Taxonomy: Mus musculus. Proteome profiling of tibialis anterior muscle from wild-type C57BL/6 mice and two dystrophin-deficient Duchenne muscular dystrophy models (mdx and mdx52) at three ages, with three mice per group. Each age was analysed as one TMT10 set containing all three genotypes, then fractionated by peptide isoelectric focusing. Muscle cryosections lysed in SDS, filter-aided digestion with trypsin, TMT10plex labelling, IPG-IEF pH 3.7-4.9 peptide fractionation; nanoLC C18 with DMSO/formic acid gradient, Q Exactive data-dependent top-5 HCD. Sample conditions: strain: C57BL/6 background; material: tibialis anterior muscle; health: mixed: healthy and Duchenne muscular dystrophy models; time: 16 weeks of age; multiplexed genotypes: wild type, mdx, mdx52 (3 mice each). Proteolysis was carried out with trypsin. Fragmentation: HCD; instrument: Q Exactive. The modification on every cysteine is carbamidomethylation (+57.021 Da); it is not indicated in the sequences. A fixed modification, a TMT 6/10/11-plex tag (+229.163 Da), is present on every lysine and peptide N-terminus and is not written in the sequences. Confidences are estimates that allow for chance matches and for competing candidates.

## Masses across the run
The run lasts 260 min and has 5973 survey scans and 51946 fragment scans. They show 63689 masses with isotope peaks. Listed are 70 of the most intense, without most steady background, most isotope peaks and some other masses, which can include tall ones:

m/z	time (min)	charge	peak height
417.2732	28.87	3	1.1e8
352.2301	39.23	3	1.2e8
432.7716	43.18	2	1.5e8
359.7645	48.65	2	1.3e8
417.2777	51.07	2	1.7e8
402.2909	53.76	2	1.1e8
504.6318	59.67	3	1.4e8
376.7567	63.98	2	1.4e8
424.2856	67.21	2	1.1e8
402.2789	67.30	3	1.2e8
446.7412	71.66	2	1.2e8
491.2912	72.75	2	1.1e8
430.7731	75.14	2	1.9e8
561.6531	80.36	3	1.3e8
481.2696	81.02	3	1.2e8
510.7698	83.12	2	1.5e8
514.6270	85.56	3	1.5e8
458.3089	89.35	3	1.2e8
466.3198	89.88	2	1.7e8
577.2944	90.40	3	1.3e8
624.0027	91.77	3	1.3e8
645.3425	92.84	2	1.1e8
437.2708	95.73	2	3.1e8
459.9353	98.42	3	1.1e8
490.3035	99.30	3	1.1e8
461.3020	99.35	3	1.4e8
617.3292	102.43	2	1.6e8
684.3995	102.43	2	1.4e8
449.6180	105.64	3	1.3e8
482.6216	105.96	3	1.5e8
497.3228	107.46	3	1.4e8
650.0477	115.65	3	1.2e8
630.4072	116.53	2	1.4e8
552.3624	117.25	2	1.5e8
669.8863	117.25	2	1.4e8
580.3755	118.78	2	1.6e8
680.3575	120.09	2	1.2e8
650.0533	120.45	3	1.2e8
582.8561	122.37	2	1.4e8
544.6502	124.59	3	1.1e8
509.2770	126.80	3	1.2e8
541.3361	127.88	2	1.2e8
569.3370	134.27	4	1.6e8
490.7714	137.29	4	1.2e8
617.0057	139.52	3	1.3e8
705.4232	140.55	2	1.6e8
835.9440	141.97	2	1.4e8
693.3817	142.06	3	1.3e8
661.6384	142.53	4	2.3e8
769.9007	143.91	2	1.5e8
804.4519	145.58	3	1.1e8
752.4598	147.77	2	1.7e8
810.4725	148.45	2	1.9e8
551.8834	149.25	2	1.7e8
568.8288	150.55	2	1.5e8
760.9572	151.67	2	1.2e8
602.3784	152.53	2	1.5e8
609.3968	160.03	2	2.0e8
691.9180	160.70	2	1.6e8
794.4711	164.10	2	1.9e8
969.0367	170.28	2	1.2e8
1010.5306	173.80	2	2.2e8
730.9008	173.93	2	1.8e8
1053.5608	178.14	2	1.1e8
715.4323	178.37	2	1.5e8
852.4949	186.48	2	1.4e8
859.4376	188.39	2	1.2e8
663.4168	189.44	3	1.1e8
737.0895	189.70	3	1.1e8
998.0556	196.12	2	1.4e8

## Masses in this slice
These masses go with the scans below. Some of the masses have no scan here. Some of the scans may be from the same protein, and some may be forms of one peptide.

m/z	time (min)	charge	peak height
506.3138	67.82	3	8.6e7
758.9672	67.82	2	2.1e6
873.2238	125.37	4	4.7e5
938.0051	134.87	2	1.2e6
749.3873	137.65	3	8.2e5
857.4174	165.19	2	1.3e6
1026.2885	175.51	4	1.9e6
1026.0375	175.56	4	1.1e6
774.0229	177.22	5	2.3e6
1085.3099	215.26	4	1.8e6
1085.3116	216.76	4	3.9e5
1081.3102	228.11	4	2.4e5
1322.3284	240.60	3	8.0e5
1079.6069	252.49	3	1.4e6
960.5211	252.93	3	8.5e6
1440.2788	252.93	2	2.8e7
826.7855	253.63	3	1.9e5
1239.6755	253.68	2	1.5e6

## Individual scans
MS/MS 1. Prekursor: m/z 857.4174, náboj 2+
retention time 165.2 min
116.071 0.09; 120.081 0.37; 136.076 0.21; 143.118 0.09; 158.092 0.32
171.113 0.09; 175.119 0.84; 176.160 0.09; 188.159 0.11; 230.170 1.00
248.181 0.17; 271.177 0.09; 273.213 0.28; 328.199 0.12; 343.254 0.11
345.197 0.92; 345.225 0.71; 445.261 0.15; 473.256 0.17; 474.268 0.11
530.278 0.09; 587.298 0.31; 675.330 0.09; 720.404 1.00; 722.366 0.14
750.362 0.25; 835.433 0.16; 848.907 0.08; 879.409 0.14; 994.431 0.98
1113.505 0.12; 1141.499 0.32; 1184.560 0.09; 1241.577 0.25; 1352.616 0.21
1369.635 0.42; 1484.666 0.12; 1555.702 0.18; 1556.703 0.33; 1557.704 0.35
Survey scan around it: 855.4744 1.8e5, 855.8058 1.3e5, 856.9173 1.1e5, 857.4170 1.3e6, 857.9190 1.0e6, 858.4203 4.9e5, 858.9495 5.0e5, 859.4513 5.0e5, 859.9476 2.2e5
Potential peptides:
* DQGGYEDFVEGLR | 99%
Source protein: Myosin light chain 1/3, skeletal muscle isoform (Myl1, P05977)
Annotation: 120.081 -> immonium F, 136.076 -> immonium Y, 143.118 -> GL-CO internal, 158.092 -> y1-NH3, 171.113 -> GL internal, 175.119 -> y1, 230.170 -> tag ion, 271.177 -> y2-NH3, 328.199 -> y3-NH3, 345.197 -> b1, 345.225 -> y3, 445.261 -> a2, 473.256 -> b2, 474.268 -> y4, 530.278 -> b3, 587.298 -> b4, 720.404 -> y6, 722.366 -> a5, 750.362 -> b5, 835.433 -> y7, 848.907 -> prec-NH3²⁺, 879.409 -> b6, 994.431 -> b7, 1113.505 -> a8, 1141.499 -> b8, 1184.560 -> y10, 1241.577 -> y11

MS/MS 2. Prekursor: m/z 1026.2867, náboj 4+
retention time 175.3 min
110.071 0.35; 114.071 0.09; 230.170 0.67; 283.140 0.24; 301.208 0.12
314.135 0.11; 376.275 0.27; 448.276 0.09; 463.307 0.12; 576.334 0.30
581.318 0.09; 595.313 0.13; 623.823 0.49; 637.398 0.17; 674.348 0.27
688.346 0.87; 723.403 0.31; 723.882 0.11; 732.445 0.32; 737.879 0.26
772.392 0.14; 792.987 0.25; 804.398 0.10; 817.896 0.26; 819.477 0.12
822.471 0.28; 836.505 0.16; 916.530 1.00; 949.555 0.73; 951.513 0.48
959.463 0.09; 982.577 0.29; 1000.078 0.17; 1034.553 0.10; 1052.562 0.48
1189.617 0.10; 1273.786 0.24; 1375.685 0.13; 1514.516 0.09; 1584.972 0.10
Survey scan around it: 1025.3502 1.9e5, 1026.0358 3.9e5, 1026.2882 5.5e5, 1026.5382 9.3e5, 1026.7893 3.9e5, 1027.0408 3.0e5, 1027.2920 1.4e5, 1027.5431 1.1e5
Potential peptides:
* AFQFVETHGEVCPAN(+0.98)WTPESPTIKPSPTASK | 70%
* AFQFVETHGEVCPANWTPESPTIKPSPTASK selected as M+1 | 25%
A deamidated peptide is hard to tell from a heavier isotope of the unmodified one.
Source protein: Thioredoxin-dependent peroxide reductase, mitochondrial (Prdx3, P20108)
Annotation under the best match: 110.071 -> immonium H, 230.170 -> tag ion, 301.208 -> b1, 314.135 -> PES internal, 376.275 -> y1, 448.276 -> b2, 463.307 -> y2, 576.334 -> b3, 595.313 -> b8²⁺, 623.823 -> b9²⁺, 637.398 -> y8²⁺, 688.346 -> b10²⁺, 723.403 -> b4, 732.445 -> y5, 737.879 -> b11²⁺, 792.987 -> y11²⁺, 817.896 -> b12²⁺, 819.477 -> y6, 822.471 -> b5, 836.505 -> y12²⁺, 916.530 -> y7, 949.555 -> y14²⁺, 951.513 -> b6, 1000.078 -> y15²⁺, 1034.553 -> b7-H2O, 1052.562 -> b7, 1189.617 -> b8, 1273.786 -> y8, 1375.685 -> b10, 1584.972 -> y11

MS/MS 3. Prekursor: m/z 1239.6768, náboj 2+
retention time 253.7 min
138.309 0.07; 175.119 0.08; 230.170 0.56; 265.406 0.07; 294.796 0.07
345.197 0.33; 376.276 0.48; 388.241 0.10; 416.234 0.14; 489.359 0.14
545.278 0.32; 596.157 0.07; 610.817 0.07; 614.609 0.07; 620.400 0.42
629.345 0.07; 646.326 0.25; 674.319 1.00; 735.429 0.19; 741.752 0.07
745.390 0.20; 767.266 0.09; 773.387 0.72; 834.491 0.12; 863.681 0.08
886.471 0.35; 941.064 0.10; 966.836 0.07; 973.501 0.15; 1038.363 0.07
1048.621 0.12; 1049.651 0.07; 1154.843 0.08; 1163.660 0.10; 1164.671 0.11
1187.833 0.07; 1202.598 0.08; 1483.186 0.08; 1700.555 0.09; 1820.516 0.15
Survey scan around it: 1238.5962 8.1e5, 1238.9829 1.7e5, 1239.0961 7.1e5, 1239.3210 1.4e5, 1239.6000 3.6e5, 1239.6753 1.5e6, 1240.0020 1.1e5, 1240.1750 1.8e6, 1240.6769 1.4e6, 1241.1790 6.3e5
Potential peptides:
* DAEEVISQTIDTIVDMIK | 99%
Source protein: Collagen alpha-1(VI) chain (Col6a1, Q04857)
Annotation: 230.170 -> tag ion, 345.197 -> b1, 376.276 -> y1, 388.241 -> a2, 416.234 -> b2, 489.359 -> y2, 545.278 -> b3, 620.400 -> y3, 646.326 -> a4, 674.319 -> b4, 735.429 -> y4, 745.390 -> a5, 773.387 -> b5, 834.491 -> y5, 886.471 -> b6, 973.501 -> b7, 1048.621 -> y7, 1163.660 -> y8, 1164.671 -> y8 iso1, 1202.598 -> b9

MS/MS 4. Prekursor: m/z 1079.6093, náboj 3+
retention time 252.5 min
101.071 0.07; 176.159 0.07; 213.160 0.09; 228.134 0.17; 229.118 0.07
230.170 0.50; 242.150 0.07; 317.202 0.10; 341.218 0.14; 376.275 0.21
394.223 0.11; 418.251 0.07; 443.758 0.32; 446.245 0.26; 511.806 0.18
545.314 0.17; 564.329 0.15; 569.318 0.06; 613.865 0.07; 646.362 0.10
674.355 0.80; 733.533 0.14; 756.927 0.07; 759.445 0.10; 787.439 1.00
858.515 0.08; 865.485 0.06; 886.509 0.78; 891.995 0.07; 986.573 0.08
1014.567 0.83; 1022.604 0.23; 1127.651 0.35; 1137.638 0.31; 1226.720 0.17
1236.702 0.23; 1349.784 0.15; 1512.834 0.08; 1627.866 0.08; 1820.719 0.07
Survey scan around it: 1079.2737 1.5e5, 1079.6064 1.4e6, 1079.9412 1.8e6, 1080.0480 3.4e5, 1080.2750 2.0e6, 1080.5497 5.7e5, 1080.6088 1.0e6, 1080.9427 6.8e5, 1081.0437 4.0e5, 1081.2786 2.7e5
Potential peptides:
* SEVELVQIVIDGVNYLVDCEKK | 99%
Source protein: Creatine kinase S-type, mitochondrial (Ckmt2, Q6P8J7)
Annotation: 101.071 -> immonium Q, 213.160 -> LV internal, 228.134 -> VQ internal, 229.118 -> EV internal, 230.170 -> tag ion, 242.150 -> QI internal, 317.202 -> b1, 341.218 -> LVQ internal, 376.275 -> y1, 418.251 -> a2, 446.245 -> b2, 511.806 -> y4²⁺, 545.314 -> b3, 569.318 -> y5²⁺, 646.362 -> a4, 674.355 -> b4, 733.533 -> y2, 756.927 -> y8²⁺, 759.445 -> a5, 787.439 -> b5, 858.515 -> a6, 886.509 -> b6, 891.995 -> y11²⁺, 986.573 -> a7, 1014.567 -> b7, 1022.604 -> y4, 1127.651 -> b8, 1137.638 -> y5, 1226.720 -> b9, 1236.702 -> y6, 1349.784 -> y7

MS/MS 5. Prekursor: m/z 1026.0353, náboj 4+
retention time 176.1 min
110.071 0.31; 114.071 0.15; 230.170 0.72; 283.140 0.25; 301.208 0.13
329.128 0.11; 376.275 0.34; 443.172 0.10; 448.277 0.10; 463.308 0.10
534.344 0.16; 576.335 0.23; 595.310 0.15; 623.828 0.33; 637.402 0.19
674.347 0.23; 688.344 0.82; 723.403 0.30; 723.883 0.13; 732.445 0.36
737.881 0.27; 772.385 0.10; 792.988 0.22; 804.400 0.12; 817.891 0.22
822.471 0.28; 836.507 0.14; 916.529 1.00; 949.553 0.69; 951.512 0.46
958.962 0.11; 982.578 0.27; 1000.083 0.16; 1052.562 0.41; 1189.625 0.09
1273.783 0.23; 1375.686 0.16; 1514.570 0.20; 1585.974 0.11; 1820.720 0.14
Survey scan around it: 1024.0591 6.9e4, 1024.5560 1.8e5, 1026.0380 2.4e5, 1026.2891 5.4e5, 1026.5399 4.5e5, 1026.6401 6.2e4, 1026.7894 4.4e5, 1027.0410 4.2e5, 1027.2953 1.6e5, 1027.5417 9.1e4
Potential peptides:
* AFQFVETHGEVCPANWTPESPTIKPSPTASK | 99%
Source protein: Thioredoxin-dependent peroxide reductase, mitochondrial (Prdx3, P20108)
Annotation: 110.071 -> immonium H, 230.170 -> tag ion, 283.140 -> PAN internal, 301.208 -> b1, 329.128 -> CPA internal, 376.275 -> y1, 443.172 -> CPAN internal, 448.277 -> b2, 463.308 -> y2, 534.344 -> y3, 576.335 -> b3, 595.310 -> b8²⁺, 623.828 -> b9²⁺, 637.402 -> y8²⁺, 688.344 -> b10²⁺, 723.403 -> b4, 732.445 -> y5, 737.881 -> b11²⁺, 792.988 -> y11²⁺, 817.891 -> b12²⁺, 822.471 -> b5, 836.507 -> y12²⁺, 916.529 -> y7, 949.553 -> y14²⁺, 951.512 -> b6, 958.962 -> b15²⁺, 1000.083 -> y15²⁺, 1052.562 -> b7, 1189.625 -> b8, 1273.783 -> y8, 1375.686 -> b10

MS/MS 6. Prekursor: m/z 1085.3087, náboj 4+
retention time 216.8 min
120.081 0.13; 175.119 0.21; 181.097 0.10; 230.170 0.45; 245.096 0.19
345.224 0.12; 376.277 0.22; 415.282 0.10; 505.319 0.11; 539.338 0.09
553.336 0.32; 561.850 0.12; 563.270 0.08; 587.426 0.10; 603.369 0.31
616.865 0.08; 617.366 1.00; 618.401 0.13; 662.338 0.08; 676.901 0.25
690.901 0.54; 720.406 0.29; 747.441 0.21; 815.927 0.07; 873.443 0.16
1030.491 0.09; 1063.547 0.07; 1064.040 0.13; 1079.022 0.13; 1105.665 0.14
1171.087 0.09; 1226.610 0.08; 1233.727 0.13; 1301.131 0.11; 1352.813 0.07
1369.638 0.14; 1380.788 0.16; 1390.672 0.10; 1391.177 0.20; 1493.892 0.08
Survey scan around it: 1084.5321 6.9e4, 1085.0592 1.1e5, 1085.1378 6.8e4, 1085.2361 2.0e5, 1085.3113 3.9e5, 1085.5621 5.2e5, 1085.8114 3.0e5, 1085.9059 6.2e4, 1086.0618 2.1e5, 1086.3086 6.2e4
Potential peptides:
* KIEFEQFLPM(+15.99)MQAISNNKDQGGYEDFVEGLR selected as M+1 | 55%
* KIEFEQFLPM(+15.99)MQ(+0.98)AISNNKDQGGYEDFVEGLR | 30%
Source protein: Myosin light chain 1/3, skeletal muscle isoform (Myl1, P05977)
Annotation under the best match: 120.081 -> immonium F, 175.119 -> y1, 230.170 -> tag ion, 245.096 -> PM(+15.99) internal, 345.224 -> y3, 415.282 -> b3²⁺, 553.336 -> b5²⁺, 587.426 -> b1, 617.366 -> b6²⁺, 690.901 -> b7²⁺, 720.406 -> y6, 747.441 -> b8²⁺, 1079.022 -> y17²⁺, 1105.665 -> b5, 1171.087 -> y19²⁺, 1226.610 -> y20-NH3²⁺, 1233.727 -> b6, 1352.813 -> a7, 1369.638 -> y12, 1380.788 -> b7

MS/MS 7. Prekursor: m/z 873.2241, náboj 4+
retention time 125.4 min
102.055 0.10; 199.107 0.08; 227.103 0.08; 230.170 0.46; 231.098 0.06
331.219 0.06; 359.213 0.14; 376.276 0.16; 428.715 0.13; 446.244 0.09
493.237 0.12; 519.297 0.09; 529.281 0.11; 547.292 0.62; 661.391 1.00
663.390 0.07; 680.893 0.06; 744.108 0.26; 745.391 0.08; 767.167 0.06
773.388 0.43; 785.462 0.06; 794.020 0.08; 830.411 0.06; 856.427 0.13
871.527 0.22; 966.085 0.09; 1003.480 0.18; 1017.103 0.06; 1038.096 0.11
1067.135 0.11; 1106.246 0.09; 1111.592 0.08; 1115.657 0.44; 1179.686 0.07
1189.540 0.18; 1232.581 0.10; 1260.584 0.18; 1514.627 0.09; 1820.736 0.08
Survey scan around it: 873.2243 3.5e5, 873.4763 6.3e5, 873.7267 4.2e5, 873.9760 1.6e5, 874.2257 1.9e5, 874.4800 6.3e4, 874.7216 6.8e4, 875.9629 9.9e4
Potential peptides:
* ESTPETEEGAPTTSEEKKPIPGMK | 99%
Source protein: Small muscular protein (Smpx, Q9DC77)
Annotation: 102.055 -> immonium E, 199.107 -> TP internal, 227.103 -> PE internal, 230.170 -> tag ion, 231.098 -> ET internal, 331.219 -> a1, 359.213 -> b1, 376.276 -> y1, 446.244 -> b2, 519.297 -> a3, 529.281 -> b3-H2O, 547.292 -> b3, 661.391 -> y4, 744.108 -> y14³⁺, 745.391 -> a5, 773.388 -> b5, 856.427 -> b6-H2O, 871.527 -> y6, 966.085 -> y11²⁺, 1003.480 -> b7, 1067.135 -> y13²⁺, 1115.657 -> y14²⁺, 1179.686 -> y16²⁺, 1189.540 -> b9, 1232.581 -> a10, 1260.584 -> b10

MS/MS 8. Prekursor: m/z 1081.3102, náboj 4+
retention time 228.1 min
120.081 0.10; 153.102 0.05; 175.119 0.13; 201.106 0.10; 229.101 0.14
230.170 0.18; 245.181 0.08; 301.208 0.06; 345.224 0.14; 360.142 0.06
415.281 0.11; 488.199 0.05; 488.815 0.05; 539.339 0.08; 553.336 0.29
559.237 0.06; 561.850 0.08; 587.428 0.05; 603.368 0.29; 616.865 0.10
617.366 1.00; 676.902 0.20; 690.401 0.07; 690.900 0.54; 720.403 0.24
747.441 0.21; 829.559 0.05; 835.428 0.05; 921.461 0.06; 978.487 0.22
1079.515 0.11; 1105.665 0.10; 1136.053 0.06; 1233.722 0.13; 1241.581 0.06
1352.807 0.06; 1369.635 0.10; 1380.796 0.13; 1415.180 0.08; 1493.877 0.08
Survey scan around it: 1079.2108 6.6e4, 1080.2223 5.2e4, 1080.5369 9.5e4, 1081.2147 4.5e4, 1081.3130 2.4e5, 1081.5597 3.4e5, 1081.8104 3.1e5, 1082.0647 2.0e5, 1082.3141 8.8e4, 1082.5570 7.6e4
Relative to scan 1, this peptide measures about 2608.39 Da heavier. Recurring here: scan 1's y1, y3, y6, y7 and y11.
Potential peptides:
* KIEFEQFLPMMQAISN(+0.98)NKDQGGYEDFVEGLR | 70%
* KIEFEQFLPMMQAISNN(+0.98)KDQGGYEDFVEGLR | 20%
The doubt is over which residue is modified.
Source protein: Myosin light chain 1/3, skeletal muscle isoform (Myl1, P05977)
Annotation under the best match: 120.081 -> immonium F, 175.119 -> y1, 201.106 -> PM-CO internal, 229.101 -> PM internal, 230.170 -> tag ion, 345.224 -> y3, 360.142 -> PMM internal, 415.281 -> b3²⁺, 488.199 -> PMMQ internal, 488.815 -> b4²⁺, 553.336 -> b5²⁺, 559.237 -> PMMQA internal, 587.428 -> b1, 617.366 -> b6²⁺, 690.900 -> b7²⁺, 720.403 -> y6, 747.441 -> b8²⁺, 829.559 -> b3, 835.428 -> y7, 921.461 -> y14²⁺, 978.487 -> y15²⁺, 1079.515 -> y17²⁺, 1105.665 -> b5, 1136.053 -> y18²⁺, 1233.722 -> b6, 1241.581 -> y11, 1352.807 -> a7, 1369.635 -> y12, 1380.796 -> b7, 1415.180 -> y23²⁺, 1493.877 -> b8

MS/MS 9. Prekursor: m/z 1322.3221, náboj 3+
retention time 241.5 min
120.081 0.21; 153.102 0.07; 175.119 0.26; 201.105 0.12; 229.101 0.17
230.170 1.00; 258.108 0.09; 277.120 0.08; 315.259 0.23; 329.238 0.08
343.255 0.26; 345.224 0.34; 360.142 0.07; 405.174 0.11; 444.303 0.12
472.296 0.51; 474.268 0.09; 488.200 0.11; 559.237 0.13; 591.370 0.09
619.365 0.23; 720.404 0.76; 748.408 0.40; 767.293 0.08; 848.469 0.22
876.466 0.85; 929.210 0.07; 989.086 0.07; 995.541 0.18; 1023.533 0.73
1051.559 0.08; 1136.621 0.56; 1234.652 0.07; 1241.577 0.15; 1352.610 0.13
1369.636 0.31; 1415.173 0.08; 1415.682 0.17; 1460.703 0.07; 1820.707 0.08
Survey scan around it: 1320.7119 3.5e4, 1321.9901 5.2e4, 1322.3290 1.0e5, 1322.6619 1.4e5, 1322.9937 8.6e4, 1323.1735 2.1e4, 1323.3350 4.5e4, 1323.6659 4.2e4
Potential peptides:
* IEFEQFLPMMQAISN(+0.98)NKDQGGYEDFVEGLR | 30%
* IEFEQFLPMMQAISNN(+0.98)KDQGGYEDFVEGLR | 30%
* IEFEQFLPMMQ(+0.98)AISNNKDQGGYEDFVEGLR | 15%
* IEFEQFLPMMQAISNNKDQGGYEDFVEGLR selected as M+1 | 10%
Source protein: Myosin light chain 1/3, skeletal muscle isoform (Myl1, P05977)
Annotation under the best match: 120.081 -> immonium F, 175.119 -> y1, 201.105 -> PM-CO internal, 229.101 -> PM internal, 230.170 -> tag ion, 258.108 -> EQ internal, 277.120 -> EF internal, 315.259 -> a1, 343.255 -> b1, 345.224 -> y3, 360.142 -> PMM internal, 405.174 -> FEQ internal, 444.303 -> a2, 472.296 -> b2, 474.268 -> y4, 488.200 -> PMMQ internal, 559.237 -> PMMQA internal, 591.370 -> a3, 619.365 -> b3, 720.404 -> y6, 748.408 -> b4, 848.469 -> a5, 876.466 -> b5, 995.541 -> a6, 1023.533 -> b6, 1136.621 -> b7, 1241.577 -> y11, 1352.610 -> y12-NH3, 1369.636 -> y12, 1415.173 -> y23²⁺, 1415.682 -> y23²⁺ iso1

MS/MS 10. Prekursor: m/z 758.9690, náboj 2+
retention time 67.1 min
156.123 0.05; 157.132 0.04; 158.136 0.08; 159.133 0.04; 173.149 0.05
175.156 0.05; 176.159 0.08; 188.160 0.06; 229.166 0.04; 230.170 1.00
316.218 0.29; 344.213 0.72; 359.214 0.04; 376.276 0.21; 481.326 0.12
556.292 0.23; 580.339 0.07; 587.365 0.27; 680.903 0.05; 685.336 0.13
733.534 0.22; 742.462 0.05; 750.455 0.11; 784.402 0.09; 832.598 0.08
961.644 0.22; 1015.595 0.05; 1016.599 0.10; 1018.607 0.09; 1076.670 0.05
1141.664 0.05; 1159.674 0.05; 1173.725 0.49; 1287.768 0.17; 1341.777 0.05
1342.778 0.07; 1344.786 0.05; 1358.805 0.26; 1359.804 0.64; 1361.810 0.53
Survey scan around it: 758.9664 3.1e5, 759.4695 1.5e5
Potential peptides:
* NPDEVKK | 99%
Source protein: Parvalbumin alpha (Pvalb, P32848)
Annotation: 230.170 -> tag ion, 316.218 -> a1, 344.213 -> b1, 376.276 -> y1, 481.326 -> y4²⁺, 556.292 -> b3, 587.365 -> y6²⁺, 685.336 -> b4, 733.534 -> y2, 750.455 -> prec-NH3²⁺, 784.402 -> b5, 832.598 -> y3, 961.644 -> y4, 1076.670 -> y5, 1141.664 -> b6, 1173.725 -> y6

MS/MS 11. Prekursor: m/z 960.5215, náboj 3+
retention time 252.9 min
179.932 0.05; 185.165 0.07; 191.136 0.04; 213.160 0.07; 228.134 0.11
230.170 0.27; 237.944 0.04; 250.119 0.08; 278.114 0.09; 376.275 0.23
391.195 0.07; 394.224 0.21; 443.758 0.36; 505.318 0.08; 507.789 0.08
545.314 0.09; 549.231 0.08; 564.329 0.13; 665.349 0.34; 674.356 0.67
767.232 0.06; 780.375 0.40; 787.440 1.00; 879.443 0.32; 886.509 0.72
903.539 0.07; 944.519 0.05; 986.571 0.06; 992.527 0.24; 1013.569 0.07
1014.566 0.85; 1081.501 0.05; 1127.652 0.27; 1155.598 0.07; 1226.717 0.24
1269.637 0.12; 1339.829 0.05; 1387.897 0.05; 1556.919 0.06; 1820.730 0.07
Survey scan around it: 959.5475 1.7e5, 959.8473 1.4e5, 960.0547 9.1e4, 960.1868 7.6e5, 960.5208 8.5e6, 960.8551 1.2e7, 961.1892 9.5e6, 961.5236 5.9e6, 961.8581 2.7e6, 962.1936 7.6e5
Against scan 4, the neutral mass is about 357.26 Da lighter. Shared peaks include that scan's b3, b4, b5, b6, b7, b8, b9 and y1. Moved by the same mass: that scan's y4 to 665.349 (y3 here), y5 to 780.375 (y4 here), y6 to 879.443 (y5 here), y7 to 992.527 (y6 here).
Potential peptides:
* SEVELVQIVIDGVNYLVDCEK | 99%
Source protein: Creatine kinase S-type, mitochondrial (Ckmt2, Q6P8J7)
Annotation: 185.165 -> LV-CO internal, 213.160 -> LV internal, 228.134 -> VQ internal, 230.170 -> tag ion, 250.119 -> NY-CO internal, 278.114 -> NY internal, 376.275 -> y1, 391.195 -> NYL internal, 505.318 -> y2, 545.314 -> b3, 665.349 -> y3, 674.356 -> b4, 780.375 -> y4, 787.440 -> b5, 879.443 -> y5, 886.509 -> b6, 986.571 -> a7, 992.527 -> y6, 1014.566 -> b7, 1127.652 -> b8, 1155.598 -> y7, 1226.717 -> b9, 1269.637 -> y8

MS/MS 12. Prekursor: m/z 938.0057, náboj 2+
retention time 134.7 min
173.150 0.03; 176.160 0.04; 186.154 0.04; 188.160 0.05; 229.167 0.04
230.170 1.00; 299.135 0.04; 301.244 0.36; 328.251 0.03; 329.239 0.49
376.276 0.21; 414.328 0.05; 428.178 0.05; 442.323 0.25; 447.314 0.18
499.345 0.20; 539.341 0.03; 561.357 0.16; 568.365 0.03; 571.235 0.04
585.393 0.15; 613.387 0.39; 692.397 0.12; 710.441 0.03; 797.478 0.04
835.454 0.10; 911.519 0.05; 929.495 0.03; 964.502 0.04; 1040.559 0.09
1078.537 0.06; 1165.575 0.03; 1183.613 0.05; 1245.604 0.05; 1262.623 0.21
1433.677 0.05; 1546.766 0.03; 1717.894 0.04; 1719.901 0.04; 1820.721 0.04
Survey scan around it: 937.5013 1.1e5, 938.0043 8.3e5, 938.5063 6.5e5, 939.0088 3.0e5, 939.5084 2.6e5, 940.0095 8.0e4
Potential peptides:
* VLGNPSNEE(+14.02)MNAK | 90%
Source protein: Myosin light chain 1/3, skeletal muscle isoform (Myl1, P05977)
Annotation: 230.170 -> tag ion, 299.135 -> NPS internal, 301.244 -> a1, 329.239 -> b1, 376.276 -> y1, 414.328 -> a2, 428.178 -> PSNE internal, 442.323 -> b2, 447.314 -> y2, 499.345 -> b3, 561.357 -> y3, 571.235 -> PSNEE(+14.02) internal, 585.393 -> a4, 613.387 -> b4, 692.397 -> y4, 710.441 -> b5, 797.478 -> b6, 835.454 -> y5, 911.519 -> b7, 929.495 -> prec-NH3²⁺, 964.502 -> y6, 1040.559 -> b8, 1078.537 -> y7, 1165.575 -> y8, 1183.613 -> b9, 1245.604 -> y9-NH3, 1262.623 -> y9, 1433.677 -> y11, 1546.766 -> y12

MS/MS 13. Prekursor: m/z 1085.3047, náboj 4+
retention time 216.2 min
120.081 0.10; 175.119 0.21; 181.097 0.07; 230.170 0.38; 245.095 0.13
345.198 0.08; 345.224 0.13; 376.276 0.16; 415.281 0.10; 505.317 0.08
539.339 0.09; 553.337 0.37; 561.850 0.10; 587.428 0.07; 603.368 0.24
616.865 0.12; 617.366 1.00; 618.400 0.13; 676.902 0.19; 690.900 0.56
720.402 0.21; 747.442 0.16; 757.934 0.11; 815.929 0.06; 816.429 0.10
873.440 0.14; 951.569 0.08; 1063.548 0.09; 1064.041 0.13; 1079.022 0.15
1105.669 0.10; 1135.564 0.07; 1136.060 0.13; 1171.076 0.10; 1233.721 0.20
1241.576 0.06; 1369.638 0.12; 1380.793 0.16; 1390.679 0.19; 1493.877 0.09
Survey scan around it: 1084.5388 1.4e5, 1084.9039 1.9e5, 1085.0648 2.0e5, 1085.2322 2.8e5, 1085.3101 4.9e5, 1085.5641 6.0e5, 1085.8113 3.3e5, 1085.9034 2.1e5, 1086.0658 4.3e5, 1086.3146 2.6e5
Potential peptides:
* KIEFEQFLPM(+15.99)MQAISNNKDQGGYEDFVEGLR selected as M+1 | 30%
* KIEFEQFLPM(+15.99)MQ(+0.98)AISNNKDQGGYEDFVEGLR | 25%
* KIEFEQFLPMM(+15.99)Q(+0.98)AISNNKDQGGYEDFVEGLR | 20%
* KIEFEQFLP(+15.99)MMQ(+0.98)AISNNKDQGGYEDFVEGLR | 10%
Source protein: Myosin light chain 1/3, skeletal muscle isoform (Myl1, P05977)
Annotation under the best match: 120.081 -> immonium F, 175.119 -> y1, 230.170 -> tag ion, 245.095 -> PM(+15.99) internal, 345.224 -> y3, 415.281 -> b3²⁺, 553.337 -> b5²⁺, 587.428 -> b1, 617.366 -> b6²⁺, 690.900 -> b7²⁺, 720.402 -> y6, 747.442 -> b8²⁺, 1079.022 -> y17²⁺, 1105.669 -> b5, 1135.564 -> y18²⁺, 1136.060 -> y18²⁺ iso1, 1171.076 -> y19²⁺, 1233.721 -> b6, 1241.576 -> y11, 1369.638 -> y12, 1380.793 -> b7, 1493.877 -> b8

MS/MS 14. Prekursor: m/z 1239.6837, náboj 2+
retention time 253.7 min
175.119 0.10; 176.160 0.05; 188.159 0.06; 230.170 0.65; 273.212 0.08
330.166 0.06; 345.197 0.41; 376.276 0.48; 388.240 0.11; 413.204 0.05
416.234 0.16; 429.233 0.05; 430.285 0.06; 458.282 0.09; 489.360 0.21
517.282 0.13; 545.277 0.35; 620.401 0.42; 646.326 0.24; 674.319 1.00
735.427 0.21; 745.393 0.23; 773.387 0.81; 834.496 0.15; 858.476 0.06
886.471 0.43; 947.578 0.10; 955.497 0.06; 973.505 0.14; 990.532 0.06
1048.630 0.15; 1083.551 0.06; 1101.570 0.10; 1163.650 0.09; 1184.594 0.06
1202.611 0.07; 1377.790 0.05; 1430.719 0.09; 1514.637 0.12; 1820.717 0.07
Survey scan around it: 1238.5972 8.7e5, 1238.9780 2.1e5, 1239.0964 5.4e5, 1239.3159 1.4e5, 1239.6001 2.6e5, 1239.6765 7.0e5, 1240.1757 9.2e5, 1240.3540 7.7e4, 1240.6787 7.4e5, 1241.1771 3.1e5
The same precursor as scan 3 and at about the same time. The peaks in common include that scan's b9, y1, y2, y3, y4, y5, y7 and y8.
Potential peptides:
* DAEEVISQTIDTIVDMIK | 90%
Source protein: Collagen alpha-1(VI) chain (Col6a1, Q04857)
Annotation: 230.170 -> tag ion, 330.166 -> TID internal, 345.197 -> b1, 376.276 -> y1, 388.240 -> a2, 416.234 -> b2, 429.233 -> EVIS internal, 489.360 -> y2, 517.282 -> a3, 545.277 -> b3, 620.401 -> y3, 646.326 -> a4, 674.319 -> b4, 735.427 -> y4, 745.393 -> a5, 773.387 -> b5, 834.496 -> y5, 858.476 -> a6, 886.471 -> b6, 947.578 -> y6, 955.497 -> b7-H2O, 973.505 -> b7, 1048.630 -> y7, 1083.551 -> b8-H2O, 1101.570 -> b8, 1163.650 -> y8, 1184.594 -> b9-H2O, 1202.611 -> b9, 1377.790 -> y10, 1430.719 -> b11

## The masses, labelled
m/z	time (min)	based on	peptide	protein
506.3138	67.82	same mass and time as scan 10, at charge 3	NPDEVKK	Pvalb
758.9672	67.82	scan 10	NPDEVKK	Pvalb
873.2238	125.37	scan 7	ESTPETEEGAPTTSEEKKPIPGMK	Smpx
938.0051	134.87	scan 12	VLGNPSNEE(+14.02)MNAK	Myl1
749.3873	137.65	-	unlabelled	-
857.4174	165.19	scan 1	DQGGYEDFVEGLR	Myl1
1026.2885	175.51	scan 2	AFQFVETHGEVCPAN(+0.98)WTPESPTIKPSPTASK (uncertain)	Prdx3
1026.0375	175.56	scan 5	AFQFVETHGEVCPANWTPESPTIKPSPTASK	Prdx3
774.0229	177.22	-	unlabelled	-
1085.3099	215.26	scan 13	KIEFEQFLPM(+15.99)MQAISNNKDQGGYEDFVEGLR selected as M+1 (modification uncertain)	Myl1
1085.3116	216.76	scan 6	KIEFEQFLPM(+15.99)MQAISNNKDQGGYEDFVEGLR selected as M+1 (modification uncertain)	Myl1
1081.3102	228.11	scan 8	KIEFEQFLPMMQAISN(+0.98)NKDQGGYEDFVEGLR (site uncertain)	Myl1
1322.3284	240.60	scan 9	IEFEQFLPMMQAISN(+0.98)NKDQGGYEDFVEGLR (modification uncertain)	Myl1
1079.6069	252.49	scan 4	SEVELVQIVIDGVNYLVDCEKK	Ckmt2
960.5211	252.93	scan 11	SEVELVQIVIDGVNYLVDCEK	Ckmt2
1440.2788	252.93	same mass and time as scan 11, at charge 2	SEVELVQIVIDGVNYLVDCEK	Ckmt2
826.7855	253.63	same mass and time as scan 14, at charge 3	DAEEVISQTIDTIVDMIK	Col6a1
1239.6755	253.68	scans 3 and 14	DAEEVISQTIDTIVDMIK	Col6a1

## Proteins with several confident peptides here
- Scans 1, 6, 8, 9, 12 and 13: 4 peptides of Myosin light chain 1/3, skeletal muscle isoform (Myl1, P05977). These scans cover residues 88-131 of its 188 residues.
- Scans 4 and 11: 2 peptides of Creatine kinase S-type, mitochondrial (Ckmt2, Q6P8J7). These scans cover residues 379-400 of its 419 residues.